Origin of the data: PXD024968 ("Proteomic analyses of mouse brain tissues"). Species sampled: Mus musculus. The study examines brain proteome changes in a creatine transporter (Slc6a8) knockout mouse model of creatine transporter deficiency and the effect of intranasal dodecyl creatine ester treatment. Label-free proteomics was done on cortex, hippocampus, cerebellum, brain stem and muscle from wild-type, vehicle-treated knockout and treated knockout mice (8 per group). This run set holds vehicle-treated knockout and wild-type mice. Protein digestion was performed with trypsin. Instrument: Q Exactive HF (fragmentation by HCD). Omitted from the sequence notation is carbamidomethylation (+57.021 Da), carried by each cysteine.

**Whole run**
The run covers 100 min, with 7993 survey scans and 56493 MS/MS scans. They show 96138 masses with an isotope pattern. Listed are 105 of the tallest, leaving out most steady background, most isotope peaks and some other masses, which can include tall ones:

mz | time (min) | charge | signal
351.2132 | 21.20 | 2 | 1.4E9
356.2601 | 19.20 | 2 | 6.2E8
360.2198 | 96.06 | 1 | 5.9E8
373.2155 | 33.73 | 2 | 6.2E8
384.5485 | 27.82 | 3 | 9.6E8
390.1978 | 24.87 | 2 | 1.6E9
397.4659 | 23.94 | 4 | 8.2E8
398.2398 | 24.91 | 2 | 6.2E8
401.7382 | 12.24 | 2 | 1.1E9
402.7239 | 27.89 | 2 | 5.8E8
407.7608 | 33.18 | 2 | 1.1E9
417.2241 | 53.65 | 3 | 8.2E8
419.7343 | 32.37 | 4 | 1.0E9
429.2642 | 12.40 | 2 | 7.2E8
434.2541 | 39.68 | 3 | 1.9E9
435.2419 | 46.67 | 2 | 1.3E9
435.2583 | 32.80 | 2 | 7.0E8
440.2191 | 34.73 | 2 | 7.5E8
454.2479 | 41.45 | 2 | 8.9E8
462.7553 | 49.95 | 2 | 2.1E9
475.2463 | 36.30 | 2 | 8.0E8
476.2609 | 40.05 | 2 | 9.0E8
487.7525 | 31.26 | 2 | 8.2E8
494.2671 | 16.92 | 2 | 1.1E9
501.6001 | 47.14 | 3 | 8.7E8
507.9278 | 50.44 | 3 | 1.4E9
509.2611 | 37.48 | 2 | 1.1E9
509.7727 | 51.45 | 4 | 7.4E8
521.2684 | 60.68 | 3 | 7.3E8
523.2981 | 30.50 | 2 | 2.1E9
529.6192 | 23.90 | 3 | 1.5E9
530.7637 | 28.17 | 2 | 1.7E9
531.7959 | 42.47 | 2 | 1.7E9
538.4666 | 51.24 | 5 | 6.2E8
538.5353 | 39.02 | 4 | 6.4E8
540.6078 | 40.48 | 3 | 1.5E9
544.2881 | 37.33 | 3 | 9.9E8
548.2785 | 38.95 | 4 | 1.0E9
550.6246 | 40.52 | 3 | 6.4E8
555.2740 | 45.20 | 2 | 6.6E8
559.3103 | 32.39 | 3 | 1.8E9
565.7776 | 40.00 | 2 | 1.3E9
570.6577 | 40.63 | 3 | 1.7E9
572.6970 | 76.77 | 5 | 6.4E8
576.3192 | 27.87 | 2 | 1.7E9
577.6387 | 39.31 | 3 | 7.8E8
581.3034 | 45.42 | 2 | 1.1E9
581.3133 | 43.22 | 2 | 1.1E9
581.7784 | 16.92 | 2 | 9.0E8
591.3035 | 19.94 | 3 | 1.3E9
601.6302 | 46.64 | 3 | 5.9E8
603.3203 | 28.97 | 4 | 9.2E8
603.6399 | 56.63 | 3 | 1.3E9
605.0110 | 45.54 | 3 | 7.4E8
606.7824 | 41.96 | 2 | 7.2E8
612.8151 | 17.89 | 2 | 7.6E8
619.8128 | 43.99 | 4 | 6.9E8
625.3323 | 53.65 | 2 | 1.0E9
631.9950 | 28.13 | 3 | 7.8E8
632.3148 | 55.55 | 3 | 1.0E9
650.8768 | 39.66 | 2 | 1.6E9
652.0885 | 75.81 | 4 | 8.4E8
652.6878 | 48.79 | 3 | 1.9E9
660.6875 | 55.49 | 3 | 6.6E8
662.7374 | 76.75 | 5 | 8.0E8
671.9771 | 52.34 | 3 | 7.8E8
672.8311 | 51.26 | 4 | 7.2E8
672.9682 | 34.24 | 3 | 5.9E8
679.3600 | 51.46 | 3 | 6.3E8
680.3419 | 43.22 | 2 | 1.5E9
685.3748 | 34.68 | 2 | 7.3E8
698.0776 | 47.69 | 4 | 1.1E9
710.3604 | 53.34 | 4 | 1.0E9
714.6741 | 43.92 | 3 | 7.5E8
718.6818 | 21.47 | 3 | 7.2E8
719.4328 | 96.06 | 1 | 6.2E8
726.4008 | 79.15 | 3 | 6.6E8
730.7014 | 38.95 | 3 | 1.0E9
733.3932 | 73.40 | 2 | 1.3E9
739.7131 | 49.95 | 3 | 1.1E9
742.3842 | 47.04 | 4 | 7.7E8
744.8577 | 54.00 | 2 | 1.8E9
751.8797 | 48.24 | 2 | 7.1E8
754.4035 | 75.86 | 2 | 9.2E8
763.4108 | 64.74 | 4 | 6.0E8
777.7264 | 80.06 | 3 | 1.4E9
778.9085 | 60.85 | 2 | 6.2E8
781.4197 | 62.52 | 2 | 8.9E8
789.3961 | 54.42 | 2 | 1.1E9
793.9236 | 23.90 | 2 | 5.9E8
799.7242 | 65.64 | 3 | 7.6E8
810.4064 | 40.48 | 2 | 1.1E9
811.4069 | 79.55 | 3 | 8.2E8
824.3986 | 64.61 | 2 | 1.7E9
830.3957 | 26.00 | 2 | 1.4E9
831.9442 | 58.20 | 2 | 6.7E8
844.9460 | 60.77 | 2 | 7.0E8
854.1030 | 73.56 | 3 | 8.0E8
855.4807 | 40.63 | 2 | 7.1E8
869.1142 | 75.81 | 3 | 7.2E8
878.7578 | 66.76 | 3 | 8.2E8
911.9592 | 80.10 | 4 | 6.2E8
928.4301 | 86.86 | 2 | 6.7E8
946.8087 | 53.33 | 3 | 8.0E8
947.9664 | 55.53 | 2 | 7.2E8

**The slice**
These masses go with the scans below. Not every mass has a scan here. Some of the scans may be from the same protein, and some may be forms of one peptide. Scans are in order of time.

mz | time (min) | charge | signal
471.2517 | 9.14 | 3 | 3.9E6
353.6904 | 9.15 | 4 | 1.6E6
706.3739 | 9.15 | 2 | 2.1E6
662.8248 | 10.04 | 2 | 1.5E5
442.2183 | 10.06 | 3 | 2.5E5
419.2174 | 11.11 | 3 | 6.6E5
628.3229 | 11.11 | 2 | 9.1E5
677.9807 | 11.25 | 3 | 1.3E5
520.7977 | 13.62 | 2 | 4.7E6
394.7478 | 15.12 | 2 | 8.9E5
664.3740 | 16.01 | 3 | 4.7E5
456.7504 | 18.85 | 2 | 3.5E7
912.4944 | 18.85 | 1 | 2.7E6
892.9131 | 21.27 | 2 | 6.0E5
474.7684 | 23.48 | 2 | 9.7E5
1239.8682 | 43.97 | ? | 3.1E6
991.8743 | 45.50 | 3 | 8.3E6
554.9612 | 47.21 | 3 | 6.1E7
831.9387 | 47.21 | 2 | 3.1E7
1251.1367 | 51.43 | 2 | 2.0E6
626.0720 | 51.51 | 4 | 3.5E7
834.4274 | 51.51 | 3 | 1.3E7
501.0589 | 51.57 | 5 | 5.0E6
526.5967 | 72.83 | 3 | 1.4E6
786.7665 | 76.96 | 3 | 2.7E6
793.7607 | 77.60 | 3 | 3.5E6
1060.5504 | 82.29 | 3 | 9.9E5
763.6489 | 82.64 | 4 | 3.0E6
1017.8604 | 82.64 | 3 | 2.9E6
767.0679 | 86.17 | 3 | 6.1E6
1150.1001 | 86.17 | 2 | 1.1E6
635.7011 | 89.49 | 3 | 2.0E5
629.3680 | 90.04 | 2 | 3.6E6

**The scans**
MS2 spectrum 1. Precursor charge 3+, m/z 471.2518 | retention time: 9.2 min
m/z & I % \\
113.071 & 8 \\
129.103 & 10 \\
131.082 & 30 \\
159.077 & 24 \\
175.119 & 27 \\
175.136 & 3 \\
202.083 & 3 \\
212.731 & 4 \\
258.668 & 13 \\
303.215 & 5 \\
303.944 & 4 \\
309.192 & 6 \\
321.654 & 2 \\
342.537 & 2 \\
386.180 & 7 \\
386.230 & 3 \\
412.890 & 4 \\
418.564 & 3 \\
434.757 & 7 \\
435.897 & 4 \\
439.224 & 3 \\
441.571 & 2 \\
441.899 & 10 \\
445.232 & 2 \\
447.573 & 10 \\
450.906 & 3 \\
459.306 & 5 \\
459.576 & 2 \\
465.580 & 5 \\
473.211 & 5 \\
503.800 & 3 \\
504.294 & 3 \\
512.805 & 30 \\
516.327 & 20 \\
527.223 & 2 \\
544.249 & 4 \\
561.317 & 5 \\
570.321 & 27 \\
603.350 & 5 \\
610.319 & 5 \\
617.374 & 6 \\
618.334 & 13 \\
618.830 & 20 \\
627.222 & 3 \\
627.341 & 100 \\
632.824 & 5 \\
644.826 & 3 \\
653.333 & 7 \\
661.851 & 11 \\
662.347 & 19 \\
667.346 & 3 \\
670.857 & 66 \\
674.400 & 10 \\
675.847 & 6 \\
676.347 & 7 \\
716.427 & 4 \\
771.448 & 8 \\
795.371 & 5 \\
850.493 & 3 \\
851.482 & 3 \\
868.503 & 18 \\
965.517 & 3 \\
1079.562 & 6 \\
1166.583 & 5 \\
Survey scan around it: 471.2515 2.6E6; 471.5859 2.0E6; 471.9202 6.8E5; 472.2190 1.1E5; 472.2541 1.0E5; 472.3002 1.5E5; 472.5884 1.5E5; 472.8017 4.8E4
Matches:
- ASNDRPPGTGGVKR (99%)
Source protein: Adenylosuccinate synthetase isozyme 1 (Adss1, P28650)
Peak identities: 131.082 = a2, 159.077 = b2, 175.119 = y1, 202.083 = int. SN, 258.668 = y5^2, 303.215 = y2, 309.192 = y6^2, 386.180 = int. NDR, 386.230 = y8^2, 418.564 = y12^3, 434.757 = y9^2, 447.573 = y13^3, 459.306 = y4, 465.580 = parent-NH3^3, 473.211 = int. SNDR, 503.800 = y10-H2O^2, 504.294 = y10-NH3^2, 512.805 = y10^2, 516.327 = y5, 527.223 = b5-NH3, 544.249 = b5, 561.317 = y11-H2O^2, 570.321 = y11^2, 610.319 = b13-H2O^2, 617.374 = y6, 618.334 = y12-H2O^2, 618.830 = y12-NH3^2, 627.341 = y12^2, 661.851 = y13-H2O^2, 662.347 = y13-NH3^2, 670.857 = y13^2, 674.400 = y7, 771.448 = y8, 795.371 = b8, 850.493 = y9-H2O, 851.482 = y9-NH3, 868.503 = y9

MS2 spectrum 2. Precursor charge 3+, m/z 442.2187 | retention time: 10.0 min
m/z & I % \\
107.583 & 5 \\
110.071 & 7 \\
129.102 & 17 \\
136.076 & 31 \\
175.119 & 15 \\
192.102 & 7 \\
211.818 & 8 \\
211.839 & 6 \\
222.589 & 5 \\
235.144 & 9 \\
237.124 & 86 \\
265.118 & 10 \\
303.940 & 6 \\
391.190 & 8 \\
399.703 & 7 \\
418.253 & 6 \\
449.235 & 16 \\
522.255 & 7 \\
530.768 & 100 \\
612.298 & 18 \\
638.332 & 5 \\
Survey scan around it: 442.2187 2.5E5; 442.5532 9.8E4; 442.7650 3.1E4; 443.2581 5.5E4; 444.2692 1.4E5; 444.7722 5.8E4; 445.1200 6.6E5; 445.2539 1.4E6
Matches:
- TYYVNHESRR (99%)
Source protein: E3 ubiquitin-protein ligase NEDD4 (Nedd4, P46935)
Peak identities: 110.071 = immonium H, 136.076 = immonium Y, 175.119 = y1, 237.124 = a2, 265.118 = b2, 391.190 = y6-NH3^2, 399.703 = y6^2, 418.253 = y3, 449.235 = y7^2, 522.255 = y8-NH3^2, 530.768 = y8^2, 612.298 = y9^2

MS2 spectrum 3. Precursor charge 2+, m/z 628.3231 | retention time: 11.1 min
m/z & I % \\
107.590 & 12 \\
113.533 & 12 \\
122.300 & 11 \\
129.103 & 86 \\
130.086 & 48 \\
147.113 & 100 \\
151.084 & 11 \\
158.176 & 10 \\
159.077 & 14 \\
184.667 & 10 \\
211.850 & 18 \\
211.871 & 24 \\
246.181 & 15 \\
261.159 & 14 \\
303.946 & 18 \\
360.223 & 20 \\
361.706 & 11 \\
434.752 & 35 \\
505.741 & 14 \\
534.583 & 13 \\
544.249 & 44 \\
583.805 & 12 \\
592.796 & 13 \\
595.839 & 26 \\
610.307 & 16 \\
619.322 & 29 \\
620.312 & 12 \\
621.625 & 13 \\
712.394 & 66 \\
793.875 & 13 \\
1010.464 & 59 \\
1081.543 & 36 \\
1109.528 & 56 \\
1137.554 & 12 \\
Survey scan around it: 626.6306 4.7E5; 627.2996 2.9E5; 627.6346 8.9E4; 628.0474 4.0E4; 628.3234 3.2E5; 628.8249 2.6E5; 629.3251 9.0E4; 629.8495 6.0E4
Against scan 1, this peptide measures about 156.10 Da lighter. Recurring here: that scan's b2 and b5. Shifted by that mass, divided by the ion's charge: that scan's y2 to 147.113 (y1 here), y5 to 360.223 (y4 here), y9 to 712.394 (y8 here), y10^2 to 434.752 (y9^2 here), y13^2 to 592.796 (y12^2 here).
Matches:
- ASNDRPPGTGGVK (99%)
Source protein: Adenylosuccinate synthetase isozyme 1 (Adss1, P28650)
Peak identities: 129.103 = y1-H2O, 130.086 = y1-NH3, 147.113 = y1, 159.077 = b2, 246.181 = y2, 360.223 = y4, 434.752 = y9^2, 505.741 = b11^2, 544.249 = b5, 583.805 = y12-H2O^2, 592.796 = y12^2, 619.322 = parent-H2O^2, 712.394 = y8, 1010.464 = b11, 1081.543 = a12, 1109.528 = b12

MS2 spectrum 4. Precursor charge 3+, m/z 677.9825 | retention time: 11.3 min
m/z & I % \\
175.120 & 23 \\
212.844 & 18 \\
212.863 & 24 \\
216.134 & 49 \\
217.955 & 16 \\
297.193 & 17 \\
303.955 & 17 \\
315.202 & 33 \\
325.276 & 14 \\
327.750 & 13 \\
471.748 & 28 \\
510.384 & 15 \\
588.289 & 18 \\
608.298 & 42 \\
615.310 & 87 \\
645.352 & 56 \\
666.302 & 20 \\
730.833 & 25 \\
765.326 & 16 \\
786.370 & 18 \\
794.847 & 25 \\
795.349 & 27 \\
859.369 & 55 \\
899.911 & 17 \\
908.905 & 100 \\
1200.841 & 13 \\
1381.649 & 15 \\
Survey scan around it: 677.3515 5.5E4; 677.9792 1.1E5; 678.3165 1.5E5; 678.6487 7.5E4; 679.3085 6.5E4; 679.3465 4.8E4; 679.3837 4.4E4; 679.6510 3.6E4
Matches:
- SKVEEEDTGDRPGASGAGNR (90%)
Source protein: EH domain binding protein 1-like 1 (Ehbp1l1, E9QP49)
Peak identities: 175.120 = y1, 216.134 = b2, 297.193 = b3-H2O, 315.202 = b3, 471.748 = y10^2, 608.298 = y13^2, 786.370 = y9, 794.847 = y16^2, 795.349 = y16^2 13C, 859.369 = y17^2, 899.911 = y18-H2O^2, 908.905 = y18^2

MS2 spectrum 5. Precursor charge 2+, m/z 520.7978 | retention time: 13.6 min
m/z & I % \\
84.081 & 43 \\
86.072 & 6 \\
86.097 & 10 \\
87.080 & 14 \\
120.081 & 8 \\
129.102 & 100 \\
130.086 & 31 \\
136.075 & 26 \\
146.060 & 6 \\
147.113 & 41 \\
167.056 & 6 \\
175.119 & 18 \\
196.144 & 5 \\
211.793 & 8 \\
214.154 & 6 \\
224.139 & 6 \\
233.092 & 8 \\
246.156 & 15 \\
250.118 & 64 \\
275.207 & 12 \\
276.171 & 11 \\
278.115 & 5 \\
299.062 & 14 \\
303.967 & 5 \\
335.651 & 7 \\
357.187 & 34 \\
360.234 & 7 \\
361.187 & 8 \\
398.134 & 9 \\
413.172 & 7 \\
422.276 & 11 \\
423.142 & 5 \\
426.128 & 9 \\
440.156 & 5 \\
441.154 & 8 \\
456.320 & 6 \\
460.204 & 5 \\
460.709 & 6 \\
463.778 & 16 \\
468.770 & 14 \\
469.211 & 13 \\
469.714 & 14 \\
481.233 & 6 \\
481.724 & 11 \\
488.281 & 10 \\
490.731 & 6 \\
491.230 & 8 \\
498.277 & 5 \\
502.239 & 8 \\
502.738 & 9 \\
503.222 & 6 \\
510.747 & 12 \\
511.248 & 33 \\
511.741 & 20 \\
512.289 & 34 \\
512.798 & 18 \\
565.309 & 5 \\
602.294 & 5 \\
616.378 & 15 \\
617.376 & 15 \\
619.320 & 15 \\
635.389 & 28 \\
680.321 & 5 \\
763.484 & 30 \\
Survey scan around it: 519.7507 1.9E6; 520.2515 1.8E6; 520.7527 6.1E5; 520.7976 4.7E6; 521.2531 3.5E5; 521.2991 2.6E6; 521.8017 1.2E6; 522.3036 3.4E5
Matches:
- NYKNVFKK (99%)
Source protein: Calsequestrin-1 (Casq1, O09165)
Peak identities: 84.081 = immonium K-NH3, 120.081 = immonium F, 129.102 = y1-H2O, 130.086 = y1-NH3, 136.075 = immonium Y, 147.113 = y1, 250.118 = a2, 275.207 = y2, 278.115 = b2, 361.187 = int. NVF, 422.276 = y3, 463.778 = y7^2, 502.239 = b4-H2O, 503.222 = b4-NH3, 512.289 = parent-NH3^2, 602.294 = b5-NH3, 619.320 = b5, 635.389 = y5, 763.484 = y6

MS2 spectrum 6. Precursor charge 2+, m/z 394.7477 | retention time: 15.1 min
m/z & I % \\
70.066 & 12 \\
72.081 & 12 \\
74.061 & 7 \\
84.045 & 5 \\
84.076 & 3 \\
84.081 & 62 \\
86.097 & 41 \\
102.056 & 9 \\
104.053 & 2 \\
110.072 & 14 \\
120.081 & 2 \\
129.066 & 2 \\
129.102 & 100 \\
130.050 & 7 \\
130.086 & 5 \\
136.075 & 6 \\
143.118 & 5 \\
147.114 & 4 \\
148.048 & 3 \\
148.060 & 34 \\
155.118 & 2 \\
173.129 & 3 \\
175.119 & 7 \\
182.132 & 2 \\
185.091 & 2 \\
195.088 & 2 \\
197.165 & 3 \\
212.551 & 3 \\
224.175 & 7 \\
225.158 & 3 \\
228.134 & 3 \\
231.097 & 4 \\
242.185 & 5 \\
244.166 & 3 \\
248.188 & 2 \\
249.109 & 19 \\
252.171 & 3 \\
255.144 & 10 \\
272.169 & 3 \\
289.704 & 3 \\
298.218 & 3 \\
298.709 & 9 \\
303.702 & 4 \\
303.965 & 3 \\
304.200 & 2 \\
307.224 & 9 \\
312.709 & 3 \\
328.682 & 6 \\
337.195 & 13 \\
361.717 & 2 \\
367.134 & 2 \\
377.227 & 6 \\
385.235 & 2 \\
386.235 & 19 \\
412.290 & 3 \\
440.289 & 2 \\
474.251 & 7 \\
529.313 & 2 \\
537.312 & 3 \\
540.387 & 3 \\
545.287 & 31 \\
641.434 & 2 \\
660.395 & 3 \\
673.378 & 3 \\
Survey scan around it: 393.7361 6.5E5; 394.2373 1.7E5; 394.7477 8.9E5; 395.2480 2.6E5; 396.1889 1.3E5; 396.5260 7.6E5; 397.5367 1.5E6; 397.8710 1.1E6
Matches:
- KKLGLTE (85%)
Source protein: Calsequestrin-1 (Casq1, O09165) (or a close relative)
Peak identities: 74.061 = immonium T, 84.045 = immonium E-H2O, 84.081 = immonium K-NH3, 86.097 = immonium L/I, 102.056 = immonium E, 130.050 = y1-H2O, 148.060 = y1, 231.097 = y2-H2O, 249.109 = y2, 312.709 = b6-NH3^2, 386.235 = parent-NH3^2, 412.290 = int. KLGL, 540.387 = b5, 641.434 = b6, 660.395 = y6

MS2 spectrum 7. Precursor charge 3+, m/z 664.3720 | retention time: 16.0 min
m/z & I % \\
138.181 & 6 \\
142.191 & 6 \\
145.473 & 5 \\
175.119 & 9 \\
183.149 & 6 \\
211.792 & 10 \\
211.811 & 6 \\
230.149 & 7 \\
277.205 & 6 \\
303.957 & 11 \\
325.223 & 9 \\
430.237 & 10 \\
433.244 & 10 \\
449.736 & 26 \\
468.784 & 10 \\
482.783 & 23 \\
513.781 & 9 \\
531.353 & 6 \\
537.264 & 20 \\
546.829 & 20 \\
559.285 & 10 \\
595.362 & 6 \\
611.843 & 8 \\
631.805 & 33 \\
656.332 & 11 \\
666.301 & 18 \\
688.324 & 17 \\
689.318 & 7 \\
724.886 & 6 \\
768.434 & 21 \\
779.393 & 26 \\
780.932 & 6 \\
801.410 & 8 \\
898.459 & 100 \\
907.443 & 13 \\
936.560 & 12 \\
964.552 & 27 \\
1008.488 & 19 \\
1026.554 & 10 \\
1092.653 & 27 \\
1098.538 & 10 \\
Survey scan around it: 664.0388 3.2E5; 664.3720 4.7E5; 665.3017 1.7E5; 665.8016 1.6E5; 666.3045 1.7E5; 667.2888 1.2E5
Matches:
- RVSSQMLGGRLSAFRPTK (25%)
Peak identities: 230.149 = y2-H2O, 430.237 = b4, 449.736 = b9-H2O^2, 898.459 = b9-H2O

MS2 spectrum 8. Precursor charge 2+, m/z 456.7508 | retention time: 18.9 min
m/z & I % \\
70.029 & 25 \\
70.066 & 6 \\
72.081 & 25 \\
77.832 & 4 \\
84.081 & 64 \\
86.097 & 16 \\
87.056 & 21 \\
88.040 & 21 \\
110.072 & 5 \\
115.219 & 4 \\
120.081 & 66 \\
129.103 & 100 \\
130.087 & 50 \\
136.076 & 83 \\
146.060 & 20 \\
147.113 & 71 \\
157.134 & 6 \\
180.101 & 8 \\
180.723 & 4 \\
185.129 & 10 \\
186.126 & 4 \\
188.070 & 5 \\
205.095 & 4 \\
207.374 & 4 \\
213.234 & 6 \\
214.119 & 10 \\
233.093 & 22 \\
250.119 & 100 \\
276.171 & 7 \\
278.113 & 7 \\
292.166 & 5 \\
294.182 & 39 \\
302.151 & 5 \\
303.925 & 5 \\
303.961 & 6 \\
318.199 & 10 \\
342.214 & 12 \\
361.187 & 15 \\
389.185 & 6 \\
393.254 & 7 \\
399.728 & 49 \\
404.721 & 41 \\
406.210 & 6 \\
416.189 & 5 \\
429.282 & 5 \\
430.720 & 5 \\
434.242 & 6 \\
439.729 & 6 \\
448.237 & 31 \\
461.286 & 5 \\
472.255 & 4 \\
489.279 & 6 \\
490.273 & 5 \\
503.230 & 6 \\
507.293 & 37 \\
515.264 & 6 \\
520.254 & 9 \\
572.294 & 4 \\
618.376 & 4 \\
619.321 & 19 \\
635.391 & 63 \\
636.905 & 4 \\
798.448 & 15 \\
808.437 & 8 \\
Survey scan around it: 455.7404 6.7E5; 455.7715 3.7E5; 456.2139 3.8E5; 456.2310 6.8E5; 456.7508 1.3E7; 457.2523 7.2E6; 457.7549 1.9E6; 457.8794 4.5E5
Compared with scan 5, the neutral mass is about 128.09 Da lighter. Recurring here: that scan's b2, b5 and y1. Shifted by that mass, divided by the ion's charge: scan 5's y3 to 294.182 (y2 here), y5 to 507.293 (y4 here), y6 to 635.391 (y5 here), y7^2 to 399.728 (y6^2 here).
Matches:
- NYKNVFK (99%)
Source protein: Calsequestrin-1 (Casq1, O09165)
Peak identities: 72.081 = immonium V, 84.081 = immonium K-NH3, 87.056 = a1, 120.081 = immonium F, 129.103 = y1-H2O, 130.087 = y1-NH3, 136.076 = immonium Y, 147.113 = y1, 214.119 = int. NV, 250.119 = a2, 276.171 = y2-H2O, 278.113 = b2, 292.166 = int. YK, 294.182 = y2, 318.199 = y5^2, 342.214 = int. KNV, 361.187 = int. NVF, 389.185 = b3-NH3, 393.254 = y3, 399.728 = y6^2, 406.210 = b3, 448.237 = parent-NH3^2, 490.273 = y4-NH3, 503.230 = b4-NH3, 507.293 = y4, 520.254 = b4, 619.321 = b5, 635.391 = y5, 798.448 = y6

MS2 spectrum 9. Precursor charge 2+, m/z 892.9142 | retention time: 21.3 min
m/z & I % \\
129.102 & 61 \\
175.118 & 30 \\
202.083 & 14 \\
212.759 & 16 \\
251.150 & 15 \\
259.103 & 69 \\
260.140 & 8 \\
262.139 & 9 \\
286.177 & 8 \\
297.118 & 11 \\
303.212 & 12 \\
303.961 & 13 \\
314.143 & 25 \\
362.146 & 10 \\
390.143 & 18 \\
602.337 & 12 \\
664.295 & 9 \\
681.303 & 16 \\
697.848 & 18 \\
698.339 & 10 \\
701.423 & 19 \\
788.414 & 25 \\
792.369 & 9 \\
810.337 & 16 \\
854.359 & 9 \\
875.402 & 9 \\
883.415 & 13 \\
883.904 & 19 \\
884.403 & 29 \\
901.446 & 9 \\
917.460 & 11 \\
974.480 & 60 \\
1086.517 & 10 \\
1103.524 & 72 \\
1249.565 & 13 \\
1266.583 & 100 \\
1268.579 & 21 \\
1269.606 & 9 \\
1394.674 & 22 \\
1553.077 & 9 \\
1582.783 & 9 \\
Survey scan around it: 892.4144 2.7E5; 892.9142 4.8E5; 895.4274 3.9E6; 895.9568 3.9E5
Matches:
- SNGMKYEGEWANNKR as its M+1 isotope (99%)
Source protein: Junctophilin-1 (Jph1, Q9ET80)
Peak identities: 175.118 = y1, 202.083 = b2, 259.103 = b3, 260.140 = int. MK, 303.212 = y2, 362.146 = a4, 390.143 = b4, 602.337 = y5, 681.303 = b6, 697.848 = y11^2, 788.414 = y6, 810.337 = b7, 883.415 = parent-H2O^2, 883.904 = parent-NH3^2, 884.403 = parent-NH3^2 13C, 917.460 = y7, 974.480 = y8, 1103.524 = y9, 1249.565 = y10-NH3, 1266.583 = y10, 1394.674 = y11

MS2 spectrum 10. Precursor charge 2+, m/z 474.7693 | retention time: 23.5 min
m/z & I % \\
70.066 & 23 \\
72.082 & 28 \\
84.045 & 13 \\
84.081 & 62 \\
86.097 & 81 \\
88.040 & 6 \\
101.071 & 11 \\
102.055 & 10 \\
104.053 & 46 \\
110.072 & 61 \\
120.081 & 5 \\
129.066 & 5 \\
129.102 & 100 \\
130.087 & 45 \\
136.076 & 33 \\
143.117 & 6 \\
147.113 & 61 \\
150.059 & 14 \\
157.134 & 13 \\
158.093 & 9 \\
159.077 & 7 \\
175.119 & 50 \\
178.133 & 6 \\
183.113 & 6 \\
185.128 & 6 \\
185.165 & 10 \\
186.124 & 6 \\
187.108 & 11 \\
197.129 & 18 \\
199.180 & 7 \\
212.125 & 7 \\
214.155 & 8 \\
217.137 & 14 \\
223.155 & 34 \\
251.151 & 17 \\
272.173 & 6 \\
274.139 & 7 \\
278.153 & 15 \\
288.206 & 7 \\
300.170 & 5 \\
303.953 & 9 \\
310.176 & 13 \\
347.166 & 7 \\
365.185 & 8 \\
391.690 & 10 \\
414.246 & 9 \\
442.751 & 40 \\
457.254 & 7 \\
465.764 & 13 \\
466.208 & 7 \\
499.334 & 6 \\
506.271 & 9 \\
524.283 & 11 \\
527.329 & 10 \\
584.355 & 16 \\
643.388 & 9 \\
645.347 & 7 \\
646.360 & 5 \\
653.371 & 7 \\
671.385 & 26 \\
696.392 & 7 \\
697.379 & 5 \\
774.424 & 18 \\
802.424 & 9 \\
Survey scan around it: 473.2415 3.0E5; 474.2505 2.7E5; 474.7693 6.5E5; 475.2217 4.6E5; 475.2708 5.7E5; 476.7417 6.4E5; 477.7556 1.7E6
Matches:
- RGSLLGSMK (99%)
Source protein: Junctophilin-1 (Jph1, Q9ET80)
Peak identities: 84.081 = immonium K-NH3, 86.097 = immonium L/I, 104.053 = immonium M, 129.102 = y1-H2O, 130.087 = y1-NH3, 147.113 = y1, 278.153 = y2, 365.185 = y3, 414.246 = b4, 465.764 = parent-H2O^2, 499.334 = a5, 527.329 = b5, 584.355 = b6, 643.388 = a7, 653.371 = b7-H2O, 671.385 = b7, 774.424 = y8-H2O, 802.424 = b8

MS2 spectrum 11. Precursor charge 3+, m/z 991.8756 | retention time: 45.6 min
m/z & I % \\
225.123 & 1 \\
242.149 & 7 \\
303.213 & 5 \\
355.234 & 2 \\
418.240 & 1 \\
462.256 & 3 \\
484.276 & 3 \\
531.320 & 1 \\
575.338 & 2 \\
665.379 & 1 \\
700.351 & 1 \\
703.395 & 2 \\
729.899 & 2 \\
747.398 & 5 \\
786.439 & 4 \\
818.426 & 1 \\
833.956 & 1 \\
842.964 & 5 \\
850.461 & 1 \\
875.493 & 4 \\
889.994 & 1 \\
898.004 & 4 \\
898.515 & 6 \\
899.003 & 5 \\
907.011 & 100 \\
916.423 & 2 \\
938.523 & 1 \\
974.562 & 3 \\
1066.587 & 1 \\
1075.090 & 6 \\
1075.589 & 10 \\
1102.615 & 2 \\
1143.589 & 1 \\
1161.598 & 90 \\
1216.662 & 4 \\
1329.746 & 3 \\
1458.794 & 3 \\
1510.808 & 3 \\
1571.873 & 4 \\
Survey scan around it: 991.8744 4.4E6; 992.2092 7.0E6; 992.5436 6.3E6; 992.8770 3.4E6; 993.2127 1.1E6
Matches:
- IPRIETETAGTETLGIHKIGPPQMQPR as its M+3 isotope (60%)
Source protein: EH domain binding protein 1-like 1 (Ehbp1l1, E9QP49), if the peptide is right
Peak identities: 700.351 = b13^2, 729.899 = y13^2, 786.439 = y14^2, 1458.794 = y13, 1571.873 = y14

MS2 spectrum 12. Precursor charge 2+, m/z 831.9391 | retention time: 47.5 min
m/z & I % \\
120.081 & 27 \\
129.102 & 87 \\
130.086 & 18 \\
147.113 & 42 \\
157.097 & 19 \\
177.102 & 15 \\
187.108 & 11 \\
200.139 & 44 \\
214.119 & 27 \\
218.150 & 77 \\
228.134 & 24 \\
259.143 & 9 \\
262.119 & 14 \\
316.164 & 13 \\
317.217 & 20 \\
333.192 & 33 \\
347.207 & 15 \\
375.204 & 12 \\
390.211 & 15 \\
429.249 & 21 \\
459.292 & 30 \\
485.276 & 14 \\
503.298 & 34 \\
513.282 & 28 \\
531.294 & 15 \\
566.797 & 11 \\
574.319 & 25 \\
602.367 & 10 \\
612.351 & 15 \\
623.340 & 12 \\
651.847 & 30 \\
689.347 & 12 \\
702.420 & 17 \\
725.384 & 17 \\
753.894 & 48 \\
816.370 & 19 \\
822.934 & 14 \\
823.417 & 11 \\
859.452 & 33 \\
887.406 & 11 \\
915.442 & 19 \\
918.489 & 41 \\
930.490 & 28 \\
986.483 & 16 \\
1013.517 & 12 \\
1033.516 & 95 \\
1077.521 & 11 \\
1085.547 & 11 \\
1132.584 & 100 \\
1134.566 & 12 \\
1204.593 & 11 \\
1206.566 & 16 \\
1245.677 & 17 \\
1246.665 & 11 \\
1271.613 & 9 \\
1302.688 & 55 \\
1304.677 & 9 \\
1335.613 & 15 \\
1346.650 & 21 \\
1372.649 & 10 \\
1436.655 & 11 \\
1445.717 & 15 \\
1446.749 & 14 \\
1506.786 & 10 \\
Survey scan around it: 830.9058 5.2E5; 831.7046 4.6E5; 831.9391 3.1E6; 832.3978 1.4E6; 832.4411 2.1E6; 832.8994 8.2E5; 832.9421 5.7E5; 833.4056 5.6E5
Matches:
- GVGFGLVDSEKDAAVAK (99%)
Source protein: Calsequestrin-1 (Casq1, O09165)
Peak identities: 120.081 = immonium F, 129.102 = a2, 130.086 = y1-NH3, 147.113 = y1, 157.097 = b2, 200.139 = y2-H2O, 214.119 = b3, 218.150 = y2, 262.119 = int. GFG, 317.217 = y3, 375.204 = int. GFGL, 459.292 = y5, 503.298 = a6, 513.282 = b6-H2O, 531.294 = b6, 566.797 = y11^2, 574.319 = y6, 612.351 = b7-H2O, 623.340 = y12^2, 651.847 = y13^2, 702.420 = y7, 725.384 = y14^2, 753.894 = y15^2, 822.934 = parent-H2O^2, 823.417 = parent-NH3^2, 918.489 = y9, 1033.516 = y10, 1132.584 = y11, 1204.593 = b12, 1245.677 = y12, 1302.688 = y13, 1346.650 = b14, 1445.717 = b15, 1506.786 = y15
Apparently also in the isolation window: NLTEEM[Oxidation]AGLDENIAK (2+, m/z 832.39): 228.134 = b2, 689.347 = y6, 859.452 = y8, 930.490 = y9, 1077.521 = y10, 1206.566 = y11, 1335.613 = y12, 1436.655 = y13

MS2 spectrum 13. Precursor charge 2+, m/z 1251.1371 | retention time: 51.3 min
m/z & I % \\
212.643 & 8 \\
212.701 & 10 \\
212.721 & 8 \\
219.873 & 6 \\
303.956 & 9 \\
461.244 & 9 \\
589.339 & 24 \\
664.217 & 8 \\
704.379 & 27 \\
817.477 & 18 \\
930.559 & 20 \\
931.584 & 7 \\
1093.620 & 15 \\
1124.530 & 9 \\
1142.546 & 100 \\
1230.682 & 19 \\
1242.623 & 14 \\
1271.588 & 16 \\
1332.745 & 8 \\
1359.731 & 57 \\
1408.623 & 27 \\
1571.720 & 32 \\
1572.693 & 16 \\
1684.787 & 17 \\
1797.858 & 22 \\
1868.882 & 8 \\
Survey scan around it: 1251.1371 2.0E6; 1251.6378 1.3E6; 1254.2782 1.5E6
Matches:
- KYEVLALLYHEPPEDDKASQR (99%)
Source protein: Calsequestrin-1 (Casq1, O09165)
Peak identities: 461.244 = y4, 589.339 = y5, 704.379 = y6, 817.477 = b7, 930.559 = b8, 1093.620 = b9, 1124.530 = y10-H2O, 1142.546 = y10, 1230.682 = b10, 1242.623 = parent-NH3^2, 1271.588 = y11, 1359.731 = b11, 1408.623 = y12, 1571.720 = y13, 1684.787 = y14, 1797.858 = y15, 1868.882 = y16

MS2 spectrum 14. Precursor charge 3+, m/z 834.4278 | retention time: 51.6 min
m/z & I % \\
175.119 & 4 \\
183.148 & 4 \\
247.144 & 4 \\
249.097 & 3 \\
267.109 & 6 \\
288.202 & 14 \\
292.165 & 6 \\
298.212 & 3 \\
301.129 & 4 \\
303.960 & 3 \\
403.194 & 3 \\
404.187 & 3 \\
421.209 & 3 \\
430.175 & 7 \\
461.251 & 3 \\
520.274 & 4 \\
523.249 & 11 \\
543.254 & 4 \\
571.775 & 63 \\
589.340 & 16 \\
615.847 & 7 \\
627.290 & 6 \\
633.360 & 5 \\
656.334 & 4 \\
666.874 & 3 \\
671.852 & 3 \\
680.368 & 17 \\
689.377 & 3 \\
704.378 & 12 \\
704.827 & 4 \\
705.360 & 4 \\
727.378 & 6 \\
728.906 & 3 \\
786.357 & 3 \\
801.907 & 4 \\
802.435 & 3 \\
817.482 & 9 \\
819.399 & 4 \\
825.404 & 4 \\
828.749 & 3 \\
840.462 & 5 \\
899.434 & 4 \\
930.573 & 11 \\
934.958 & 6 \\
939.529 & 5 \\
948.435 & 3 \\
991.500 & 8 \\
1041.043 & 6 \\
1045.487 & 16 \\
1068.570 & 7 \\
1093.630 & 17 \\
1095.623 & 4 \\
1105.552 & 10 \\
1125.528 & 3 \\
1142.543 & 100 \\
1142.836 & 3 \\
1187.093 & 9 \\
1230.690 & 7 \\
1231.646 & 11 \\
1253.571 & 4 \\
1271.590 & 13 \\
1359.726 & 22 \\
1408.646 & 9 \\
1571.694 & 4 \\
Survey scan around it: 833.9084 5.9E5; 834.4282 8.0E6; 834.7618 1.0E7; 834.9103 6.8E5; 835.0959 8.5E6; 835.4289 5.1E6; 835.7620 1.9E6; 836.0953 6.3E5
The same neutral mass as scan 13, at another charge and at about the same time. The peaks in common include scan 13's b11, y4, y5, y6, y10, y11, y12 and y13.
Matches:
- KYEVLALLYHEPPEDDKASQR (99%)
Source protein: Calsequestrin-1 (Casq1, O09165)
Peak identities: 175.119 = y1, 249.097 = int. HE-H2O, 267.109 = int. HE, 292.165 = b2, 298.212 = int. LAL, 301.129 = int. YH, 403.194 = b3-H2O, 404.187 = b3-NH3, 421.209 = b3, 430.175 = int. YHE, 461.251 = y4, 520.274 = b4, 523.249 = y9^2, 543.254 = int. LYHE, 571.775 = y10^2, 589.340 = y5, 615.847 = b10^2, 627.290 = y11-H2O^2, 633.360 = b5, 671.852 = b11-NH3^2, 680.368 = b11^2, 704.378 = y6, 704.827 = y12^2, 728.906 = b12^2, 786.357 = y13^2, 817.482 = b7, 819.399 = y7, 828.749 = parent-NH3^3, 899.434 = y15^2, 930.573 = b8, 934.958 = y16^2, 948.435 = y8, 991.500 = y17^2, 1041.043 = y18^2, 1045.487 = y9, 1093.630 = b9, 1105.552 = y19^2, 1125.528 = y10-NH3, 1142.543 = y10, 1187.093 = y20^2, 1230.690 = b10, 1253.571 = y11-H2O, 1271.590 = y11, 1359.726 = b11, 1408.646 = y12, 1571.694 = y13

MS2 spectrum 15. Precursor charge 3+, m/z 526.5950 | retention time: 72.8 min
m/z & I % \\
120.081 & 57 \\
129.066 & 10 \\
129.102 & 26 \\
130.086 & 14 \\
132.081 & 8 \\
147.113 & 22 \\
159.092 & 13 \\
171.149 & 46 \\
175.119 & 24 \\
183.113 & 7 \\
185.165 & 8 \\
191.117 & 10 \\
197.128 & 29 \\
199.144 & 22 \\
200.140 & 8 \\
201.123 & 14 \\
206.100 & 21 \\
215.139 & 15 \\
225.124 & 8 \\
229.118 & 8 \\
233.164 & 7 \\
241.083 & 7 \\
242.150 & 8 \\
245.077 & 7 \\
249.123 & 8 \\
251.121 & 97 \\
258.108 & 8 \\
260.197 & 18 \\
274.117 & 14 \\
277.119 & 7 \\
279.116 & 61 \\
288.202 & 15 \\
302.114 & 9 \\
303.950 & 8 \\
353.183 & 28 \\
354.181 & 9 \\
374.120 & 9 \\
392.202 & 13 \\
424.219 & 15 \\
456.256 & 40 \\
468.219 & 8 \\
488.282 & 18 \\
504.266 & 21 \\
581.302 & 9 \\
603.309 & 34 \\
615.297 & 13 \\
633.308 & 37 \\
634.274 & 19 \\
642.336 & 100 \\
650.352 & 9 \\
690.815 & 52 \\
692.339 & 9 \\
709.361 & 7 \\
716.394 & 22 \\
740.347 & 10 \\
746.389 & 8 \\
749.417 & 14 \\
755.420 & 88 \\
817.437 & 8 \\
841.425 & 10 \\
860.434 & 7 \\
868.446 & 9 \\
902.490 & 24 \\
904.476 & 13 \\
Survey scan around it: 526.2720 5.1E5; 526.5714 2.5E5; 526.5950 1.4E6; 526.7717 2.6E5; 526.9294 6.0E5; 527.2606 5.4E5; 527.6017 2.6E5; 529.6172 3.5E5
Matches:
- ELQAFENIEDEIK (99%)
Source protein: Calsequestrin-1 (Casq1, O09165)
Peak identities: 120.081 = immonium F, 129.102 = y1-H2O, 130.086 = y1-NH3, 147.113 = y1, 215.139 = a2, 225.124 = b2-H2O, 260.197 = y2, 353.183 = b3-H2O, 374.120 = int. EDE, 424.219 = b4-H2O, 504.266 = y4, 615.297 = y5-H2O, 633.308 = y5, 746.389 = y6, 860.434 = y7
Apparently also in the isolation window: VVESMQSTLDAEIR (3+, m/z 526.60): 175.119 = y1, 199.144 = b2, 288.202 = y2, 488.282 = y4, 603.309 = y5, 716.394 = y6, 817.437 = y7, 904.476 = y8

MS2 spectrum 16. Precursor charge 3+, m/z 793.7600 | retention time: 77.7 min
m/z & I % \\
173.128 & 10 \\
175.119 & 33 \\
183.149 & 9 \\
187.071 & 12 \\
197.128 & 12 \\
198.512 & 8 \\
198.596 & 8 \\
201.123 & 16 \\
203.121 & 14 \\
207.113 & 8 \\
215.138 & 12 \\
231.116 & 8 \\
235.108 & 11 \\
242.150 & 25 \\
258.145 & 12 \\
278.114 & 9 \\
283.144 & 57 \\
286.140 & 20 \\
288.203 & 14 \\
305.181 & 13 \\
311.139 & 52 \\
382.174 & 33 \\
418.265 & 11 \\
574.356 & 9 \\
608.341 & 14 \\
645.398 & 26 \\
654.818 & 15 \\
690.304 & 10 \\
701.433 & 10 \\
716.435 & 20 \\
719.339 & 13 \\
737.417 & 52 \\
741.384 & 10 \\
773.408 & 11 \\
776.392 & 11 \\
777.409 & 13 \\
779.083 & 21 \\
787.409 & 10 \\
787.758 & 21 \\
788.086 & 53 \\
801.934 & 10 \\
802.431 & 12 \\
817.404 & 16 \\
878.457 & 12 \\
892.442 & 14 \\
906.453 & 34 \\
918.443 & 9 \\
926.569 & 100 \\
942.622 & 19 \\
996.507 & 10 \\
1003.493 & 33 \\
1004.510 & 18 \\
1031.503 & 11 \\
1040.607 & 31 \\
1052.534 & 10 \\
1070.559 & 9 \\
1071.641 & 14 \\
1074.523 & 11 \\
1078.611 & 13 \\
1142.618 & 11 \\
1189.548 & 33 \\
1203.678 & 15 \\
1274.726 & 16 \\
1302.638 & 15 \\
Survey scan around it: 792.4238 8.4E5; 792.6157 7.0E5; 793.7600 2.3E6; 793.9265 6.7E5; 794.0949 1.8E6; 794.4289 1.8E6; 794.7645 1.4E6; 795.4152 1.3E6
Matches: no peptide assigned

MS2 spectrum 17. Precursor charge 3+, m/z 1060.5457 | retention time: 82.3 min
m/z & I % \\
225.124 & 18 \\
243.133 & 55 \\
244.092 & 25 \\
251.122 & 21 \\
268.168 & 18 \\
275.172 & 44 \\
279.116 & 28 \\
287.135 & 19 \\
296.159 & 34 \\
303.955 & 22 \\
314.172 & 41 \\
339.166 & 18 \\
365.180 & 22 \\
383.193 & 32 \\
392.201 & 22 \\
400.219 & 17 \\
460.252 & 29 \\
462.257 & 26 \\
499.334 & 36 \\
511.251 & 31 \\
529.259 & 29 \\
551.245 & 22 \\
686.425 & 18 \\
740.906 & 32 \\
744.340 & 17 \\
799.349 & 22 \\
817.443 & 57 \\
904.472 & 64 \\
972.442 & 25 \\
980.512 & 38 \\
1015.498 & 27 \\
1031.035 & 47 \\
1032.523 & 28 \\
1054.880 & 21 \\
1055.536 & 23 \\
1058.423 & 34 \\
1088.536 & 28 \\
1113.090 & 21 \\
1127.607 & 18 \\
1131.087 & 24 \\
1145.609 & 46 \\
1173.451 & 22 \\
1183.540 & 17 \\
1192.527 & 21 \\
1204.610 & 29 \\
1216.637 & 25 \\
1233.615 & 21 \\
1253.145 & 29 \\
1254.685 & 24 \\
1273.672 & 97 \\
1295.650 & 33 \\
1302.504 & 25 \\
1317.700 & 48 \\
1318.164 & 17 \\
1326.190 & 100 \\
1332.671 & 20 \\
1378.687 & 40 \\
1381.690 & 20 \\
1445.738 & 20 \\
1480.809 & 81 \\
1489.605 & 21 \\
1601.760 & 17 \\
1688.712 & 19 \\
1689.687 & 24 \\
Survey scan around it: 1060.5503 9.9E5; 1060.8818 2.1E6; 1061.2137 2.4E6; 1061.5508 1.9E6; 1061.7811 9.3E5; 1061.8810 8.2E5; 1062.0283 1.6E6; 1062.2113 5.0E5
Matches:
- ELASQPDVDGFLVGGASLKPEFVDIINAKQ, carrying a sodium ion in place of a proton (+21.982 Da) at an undetermined site (40%)
Source protein: Triosephosphate isomerase (Tpi1, P17751), if the peptide is right
Peak identities: 225.124 = b2-H2O, 243.133 = b2, 275.172 = y2, 287.135 = int. ASQ, 296.159 = b3-H2O, 314.172 = b3, 383.193 = b4-H2O, 400.219 = int. LASQ, 460.252 = y4, 511.251 = b5-H2O, 529.259 = b5, 686.425 = y6, 1054.880 = parent-NH3^3, 1273.672 = y11, 1295.650 = b25-NH3^2, 1326.190 = y25^2, 1381.690 = y26-NH3^2

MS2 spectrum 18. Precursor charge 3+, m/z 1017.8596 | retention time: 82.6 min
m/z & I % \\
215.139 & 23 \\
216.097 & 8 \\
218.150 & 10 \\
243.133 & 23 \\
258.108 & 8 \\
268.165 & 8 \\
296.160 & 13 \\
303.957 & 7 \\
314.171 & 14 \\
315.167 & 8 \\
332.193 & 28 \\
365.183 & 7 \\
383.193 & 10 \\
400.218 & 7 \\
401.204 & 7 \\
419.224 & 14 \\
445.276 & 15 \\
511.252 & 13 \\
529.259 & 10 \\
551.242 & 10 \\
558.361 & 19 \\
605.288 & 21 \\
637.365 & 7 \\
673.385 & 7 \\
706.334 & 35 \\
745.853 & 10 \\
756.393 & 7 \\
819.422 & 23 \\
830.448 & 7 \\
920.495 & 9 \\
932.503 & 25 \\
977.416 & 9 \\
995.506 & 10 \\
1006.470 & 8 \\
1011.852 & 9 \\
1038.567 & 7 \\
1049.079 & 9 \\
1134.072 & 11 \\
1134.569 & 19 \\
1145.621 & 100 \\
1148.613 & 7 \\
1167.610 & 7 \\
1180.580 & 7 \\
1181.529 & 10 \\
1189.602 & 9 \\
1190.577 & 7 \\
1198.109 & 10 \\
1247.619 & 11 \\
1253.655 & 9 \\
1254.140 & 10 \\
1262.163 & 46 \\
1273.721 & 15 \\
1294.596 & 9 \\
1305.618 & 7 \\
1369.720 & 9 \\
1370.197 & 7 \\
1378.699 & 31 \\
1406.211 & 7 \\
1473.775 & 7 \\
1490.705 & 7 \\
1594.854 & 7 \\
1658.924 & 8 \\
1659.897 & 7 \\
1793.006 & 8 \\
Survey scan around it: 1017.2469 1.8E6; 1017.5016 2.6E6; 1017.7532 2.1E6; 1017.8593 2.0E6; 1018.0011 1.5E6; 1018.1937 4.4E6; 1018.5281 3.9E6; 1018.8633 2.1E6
Matches:
- ELASQPDVDGFLVGGASLKPEFVDIINAK + a sodium ion in place of a proton (+21.982 Da) (site open) (90%)
Source protein: Triosephosphate isomerase (Tpi1, P17751)
Peak identities: 215.139 = a2, 216.097 = int. SQ, 218.150 = y2, 243.133 = b2, 296.160 = b3-H2O, 314.171 = b3, 315.167 = y3-NH3, 332.193 = y3, 383.193 = b4-H2O, 400.218 = int. LASQ, 401.204 = b4, 445.276 = y4, 511.252 = b5-H2O, 529.259 = b5, 558.361 = y5, 637.365 = y11^2, 673.385 = y6, 977.416 = b9, 1011.852 = parent-H2O^3, 1145.621 = y10, 1181.529 = b11, 1247.619 = b24^2, 1253.655 = y24-NH3^2, 1262.163 = y24^2, 1273.721 = y11, 1294.596 = b12, 1369.720 = y26^2, 1490.705 = b15-NH3, 1658.924 = y16

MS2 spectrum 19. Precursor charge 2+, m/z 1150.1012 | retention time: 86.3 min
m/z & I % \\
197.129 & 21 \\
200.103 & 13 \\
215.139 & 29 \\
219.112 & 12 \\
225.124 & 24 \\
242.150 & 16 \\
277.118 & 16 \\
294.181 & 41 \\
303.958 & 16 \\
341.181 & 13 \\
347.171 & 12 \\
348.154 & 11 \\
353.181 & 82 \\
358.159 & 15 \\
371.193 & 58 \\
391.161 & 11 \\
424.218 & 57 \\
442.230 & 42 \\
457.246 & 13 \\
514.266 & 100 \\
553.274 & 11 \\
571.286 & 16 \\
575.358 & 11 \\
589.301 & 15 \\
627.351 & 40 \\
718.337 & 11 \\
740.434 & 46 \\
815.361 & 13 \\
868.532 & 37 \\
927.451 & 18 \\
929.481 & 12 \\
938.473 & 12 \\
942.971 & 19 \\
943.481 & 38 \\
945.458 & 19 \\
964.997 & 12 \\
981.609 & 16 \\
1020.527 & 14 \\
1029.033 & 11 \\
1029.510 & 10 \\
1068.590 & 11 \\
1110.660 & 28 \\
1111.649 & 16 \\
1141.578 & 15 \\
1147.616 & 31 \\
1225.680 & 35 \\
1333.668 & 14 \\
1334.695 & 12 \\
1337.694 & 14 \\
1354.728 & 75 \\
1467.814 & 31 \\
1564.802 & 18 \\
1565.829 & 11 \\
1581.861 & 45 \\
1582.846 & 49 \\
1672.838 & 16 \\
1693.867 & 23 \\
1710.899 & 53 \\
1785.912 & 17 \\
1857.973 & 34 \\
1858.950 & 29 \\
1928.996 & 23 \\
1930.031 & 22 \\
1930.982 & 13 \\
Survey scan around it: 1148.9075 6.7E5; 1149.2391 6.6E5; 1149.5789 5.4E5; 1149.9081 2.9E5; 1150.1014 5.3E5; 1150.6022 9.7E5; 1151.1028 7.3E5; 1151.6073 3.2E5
Against scan 15, this peptide measures about 721.42 Da heavier. Shifted by that mass: that scan's y1 to 868.532 (y7 here), y2 to 981.609 (y8 here), y4 to 1225.680 (y10 here), y5 to 1354.728 (y11 here), y6 to 1467.814 (y12 here).
Matches:
- ELQAFENIEDEIKLIGYFK (99%)
Source protein: Calsequestrin-1 (Casq1, O09165)
Peak identities: 200.103 = int. QA, 215.139 = a2, 219.112 = int. AF, 225.124 = b2-H2O, 242.150 = int. LQ, 277.118 = int. FE, 294.181 = y2, 347.171 = int. QAF, 348.154 = int. AFE, 353.181 = b3-H2O, 358.159 = int. IED, 371.193 = b3, 391.161 = int. FEN, 424.218 = b4-H2O, 442.230 = b4, 457.246 = y3, 514.266 = y4, 571.286 = b5-H2O, 589.301 = b5, 627.351 = y5, 718.337 = b6, 740.434 = y6, 815.361 = b7-NH3, 868.532 = y7, 927.451 = b8-H2O, 929.481 = y15^2, 945.458 = b8, 964.997 = y16^2, 981.609 = y8, 1020.527 = y17-NH3^2, 1029.033 = y17^2, 1110.660 = y9, 1141.578 = parent-NH3^2, 1225.680 = y10, 1337.694 = y11-NH3, 1354.728 = y11, 1467.814 = y12, 1564.802 = y13-NH3, 1581.861 = y13, 1672.838 = b14, 1693.867 = y14-NH3, 1710.899 = y14, 1785.912 = b15, 1857.973 = y15, 1928.996 = y16

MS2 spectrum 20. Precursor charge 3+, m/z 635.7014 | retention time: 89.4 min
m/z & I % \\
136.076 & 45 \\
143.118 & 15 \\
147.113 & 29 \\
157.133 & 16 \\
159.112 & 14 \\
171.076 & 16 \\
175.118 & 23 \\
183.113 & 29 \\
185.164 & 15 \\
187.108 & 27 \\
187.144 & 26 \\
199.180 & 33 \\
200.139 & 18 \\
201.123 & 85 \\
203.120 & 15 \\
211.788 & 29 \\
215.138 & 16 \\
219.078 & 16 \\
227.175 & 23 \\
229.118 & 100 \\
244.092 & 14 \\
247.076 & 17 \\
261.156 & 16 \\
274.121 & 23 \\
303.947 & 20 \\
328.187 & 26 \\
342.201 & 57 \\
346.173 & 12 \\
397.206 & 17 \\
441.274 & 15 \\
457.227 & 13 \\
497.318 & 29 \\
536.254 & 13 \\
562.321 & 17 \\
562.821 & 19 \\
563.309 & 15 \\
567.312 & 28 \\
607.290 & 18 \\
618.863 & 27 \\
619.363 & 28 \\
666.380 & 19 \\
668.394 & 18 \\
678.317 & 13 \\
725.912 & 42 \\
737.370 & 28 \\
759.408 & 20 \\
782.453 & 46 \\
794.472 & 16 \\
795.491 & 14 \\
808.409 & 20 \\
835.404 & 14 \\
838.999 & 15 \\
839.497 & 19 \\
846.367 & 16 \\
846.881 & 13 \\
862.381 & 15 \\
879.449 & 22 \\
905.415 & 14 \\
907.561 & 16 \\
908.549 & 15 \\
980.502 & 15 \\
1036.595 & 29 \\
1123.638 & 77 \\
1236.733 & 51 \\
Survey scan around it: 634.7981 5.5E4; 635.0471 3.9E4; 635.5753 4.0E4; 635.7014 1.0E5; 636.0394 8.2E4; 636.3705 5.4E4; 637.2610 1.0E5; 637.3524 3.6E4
Matches:
- LDILDVLSEIKVGISYK (99%)
Source protein: Adenylosuccinate synthetase isozyme 1 (Adss1, P28650)
Peak identities: 136.076 = immonium Y, 147.113 = y1, 199.180 = int. IL-CO, 201.123 = a2, 227.175 = int. IL, 229.118 = b2, 328.187 = int. LDV, 342.201 = b3, 397.206 = y3, 457.227 = int. DILD, 562.321 = y10^2, 562.821 = y10^2 13C, 567.312 = y5, 618.863 = y11^2, 619.363 = y11^2 13C, 666.380 = y6, 668.394 = y12^2, 725.912 = y13^2, 782.453 = b7, 794.472 = y7, 838.999 = y15^2, 839.497 = y15^2 13C, 907.561 = y8, 1036.595 = y9, 1123.638 = y10, 1236.733 = y11

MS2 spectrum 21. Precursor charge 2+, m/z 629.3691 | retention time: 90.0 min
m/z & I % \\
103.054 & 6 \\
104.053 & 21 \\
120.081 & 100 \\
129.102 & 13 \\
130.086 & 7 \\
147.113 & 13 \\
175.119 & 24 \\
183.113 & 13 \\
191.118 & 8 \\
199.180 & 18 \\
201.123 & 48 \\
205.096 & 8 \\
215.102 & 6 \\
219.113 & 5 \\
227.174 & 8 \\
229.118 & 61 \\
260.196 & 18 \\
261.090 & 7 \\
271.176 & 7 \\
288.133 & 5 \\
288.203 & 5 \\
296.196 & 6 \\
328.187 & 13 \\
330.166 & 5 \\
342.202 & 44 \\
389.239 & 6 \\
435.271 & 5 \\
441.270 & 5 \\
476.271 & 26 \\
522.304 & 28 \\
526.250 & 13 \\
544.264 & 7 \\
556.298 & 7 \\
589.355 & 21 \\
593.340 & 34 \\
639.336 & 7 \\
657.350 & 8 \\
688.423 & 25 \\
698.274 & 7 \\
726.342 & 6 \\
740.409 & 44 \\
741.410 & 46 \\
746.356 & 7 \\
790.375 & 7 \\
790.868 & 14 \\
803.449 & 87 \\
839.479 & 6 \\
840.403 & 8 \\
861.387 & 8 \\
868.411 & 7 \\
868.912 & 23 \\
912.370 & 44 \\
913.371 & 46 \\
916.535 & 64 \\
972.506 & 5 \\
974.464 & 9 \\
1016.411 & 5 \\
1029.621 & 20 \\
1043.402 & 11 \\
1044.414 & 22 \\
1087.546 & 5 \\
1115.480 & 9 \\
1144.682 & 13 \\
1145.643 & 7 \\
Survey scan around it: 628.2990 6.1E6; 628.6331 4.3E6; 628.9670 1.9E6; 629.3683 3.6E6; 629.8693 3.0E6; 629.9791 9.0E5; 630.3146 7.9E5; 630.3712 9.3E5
Compared with scan 20, this peptide measures about 647.36 Da lighter. Shared peaks include scan 20's b2, b3 and y1. Shifted by that mass: scan 20's y8 to 260.196 (y2 here), y9 to 389.239 (y3 here), y10 to 476.271 (y4 here).
Matches:
- LDILDVLSEIK (99%)
Source protein: Adenylosuccinate synthetase isozyme 1 (Adss1, P28650)
Peak identities: 129.102 = y1-H2O, 130.086 = y1-NH3, 147.113 = y1, 201.123 = a2, 229.118 = b2, 260.196 = y2, 328.187 = int. LDV, 330.166 = int. LSE, 342.202 = b3, 389.239 = y3, 441.270 = int. ILDV, 476.271 = y4, 589.355 = y5, 688.423 = y6, 803.449 = y7, 916.535 = y8, 1029.621 = y9
Apparently also in the isolation window: DLMELQALIDSHFEAR (3+, m/z 629.98): 175.119 = y1, 746.356 = y6, 861.387 = y7, 974.464 = y8, 1087.546 = y9

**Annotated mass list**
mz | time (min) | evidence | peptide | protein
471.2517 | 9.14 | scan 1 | ASNDRPPGTGGVKR | Adss1
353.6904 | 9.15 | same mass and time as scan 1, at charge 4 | ASNDRPPGTGGVKR | Adss1
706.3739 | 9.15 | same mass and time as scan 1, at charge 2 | ASNDRPPGTGGVKR | Adss1
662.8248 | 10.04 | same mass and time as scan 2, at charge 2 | TYYVNHESRR | Nedd4
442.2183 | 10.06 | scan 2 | TYYVNHESRR | Nedd4
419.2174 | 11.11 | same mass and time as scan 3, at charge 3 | ASNDRPPGTGGVK | Adss1
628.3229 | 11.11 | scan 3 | ASNDRPPGTGGVK | Adss1
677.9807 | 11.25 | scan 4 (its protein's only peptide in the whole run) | SKVEEEDTGDRPGASGAGNR | Ehbp1l1 (rests on one peptide)
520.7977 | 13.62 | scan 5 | NYKNVFKK | Casq1
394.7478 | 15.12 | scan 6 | KKLGLTE | Casq1 (or a close relative)
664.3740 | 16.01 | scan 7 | RVSSQMLGGRLSAFRPTK (only a guess) | -
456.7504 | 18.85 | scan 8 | NYKNVFK | Casq1
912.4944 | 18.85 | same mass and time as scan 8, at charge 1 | NYKNVFK | Casq1
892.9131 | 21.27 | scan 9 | SNGMKYEGEWANNKR as its M+1 isotope | Jph1
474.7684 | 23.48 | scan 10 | RGSLLGSMK | Jph1
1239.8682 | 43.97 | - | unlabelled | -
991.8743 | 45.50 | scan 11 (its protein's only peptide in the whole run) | IPRIETETAGTETLGIHKIGPPQMQPR as its M+3 isotope (uncertain) | Ehbp1l1, if the peptide is right (rests on one peptide)
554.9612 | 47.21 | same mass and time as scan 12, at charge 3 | GVGFGLVDSEKDAAVAK | Casq1
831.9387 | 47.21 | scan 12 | GVGFGLVDSEKDAAVAK | Casq1
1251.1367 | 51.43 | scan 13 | KYEVLALLYHEPPEDDKASQR | Casq1
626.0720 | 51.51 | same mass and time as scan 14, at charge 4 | KYEVLALLYHEPPEDDKASQR | Casq1
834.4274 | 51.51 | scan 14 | KYEVLALLYHEPPEDDKASQR | Casq1
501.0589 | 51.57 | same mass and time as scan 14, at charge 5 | KYEVLALLYHEPPEDDKASQR | Casq1
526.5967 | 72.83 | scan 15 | ELQAFENIEDEIK | Casq1
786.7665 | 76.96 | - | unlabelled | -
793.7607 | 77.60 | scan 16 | unlabelled | -
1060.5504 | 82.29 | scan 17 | ELASQPDVDGFLVGGASLKPEFVDIINAKQ + a sodium ion in place of a proton (+21.982 Da) (site open) (only a guess) | Tpi1, if the peptide is right
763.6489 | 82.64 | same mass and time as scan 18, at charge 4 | ELASQPDVDGFLVGGASLKPEFVDIINAK with a sodium ion in place of a proton (+21.982 Da); the site is not settled | Tpi1
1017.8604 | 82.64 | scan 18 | ELASQPDVDGFLVGGASLKPEFVDIINAK, carrying a sodium ion in place of a proton (+21.982 Da) at an undetermined site | Tpi1
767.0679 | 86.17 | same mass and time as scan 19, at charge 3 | ELQAFENIEDEIKLIGYFK | Casq1
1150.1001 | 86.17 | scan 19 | ELQAFENIEDEIKLIGYFK | Casq1
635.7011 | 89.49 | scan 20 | LDILDVLSEIKVGISYK | Adss1
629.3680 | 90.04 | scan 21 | LDILDVLSEIK | Adss1

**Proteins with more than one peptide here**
- Scans 1, 3, 20 and 21: 4 peptides of Adenylosuccinate synthetase isozyme 1 (Adss1, P28650). These scans cover residues 6-19 and 364-380 of its 457 residues.
- Scans 5, 6, 8, 12, 13, 14, 15 and 19: 7 peptides of Calsequestrin-1 (Casq1, O09165). These scans cover residues 56-83, 103-125 and 169-187 of its 405 residues. 1 of the peptides could also come from a close relative.
- Scans 9 and 10: 2 peptides of Junctophilin-1 (Jph1, Q9ET80). These scans cover residues 214-222 and 299-313 of its 660 residues.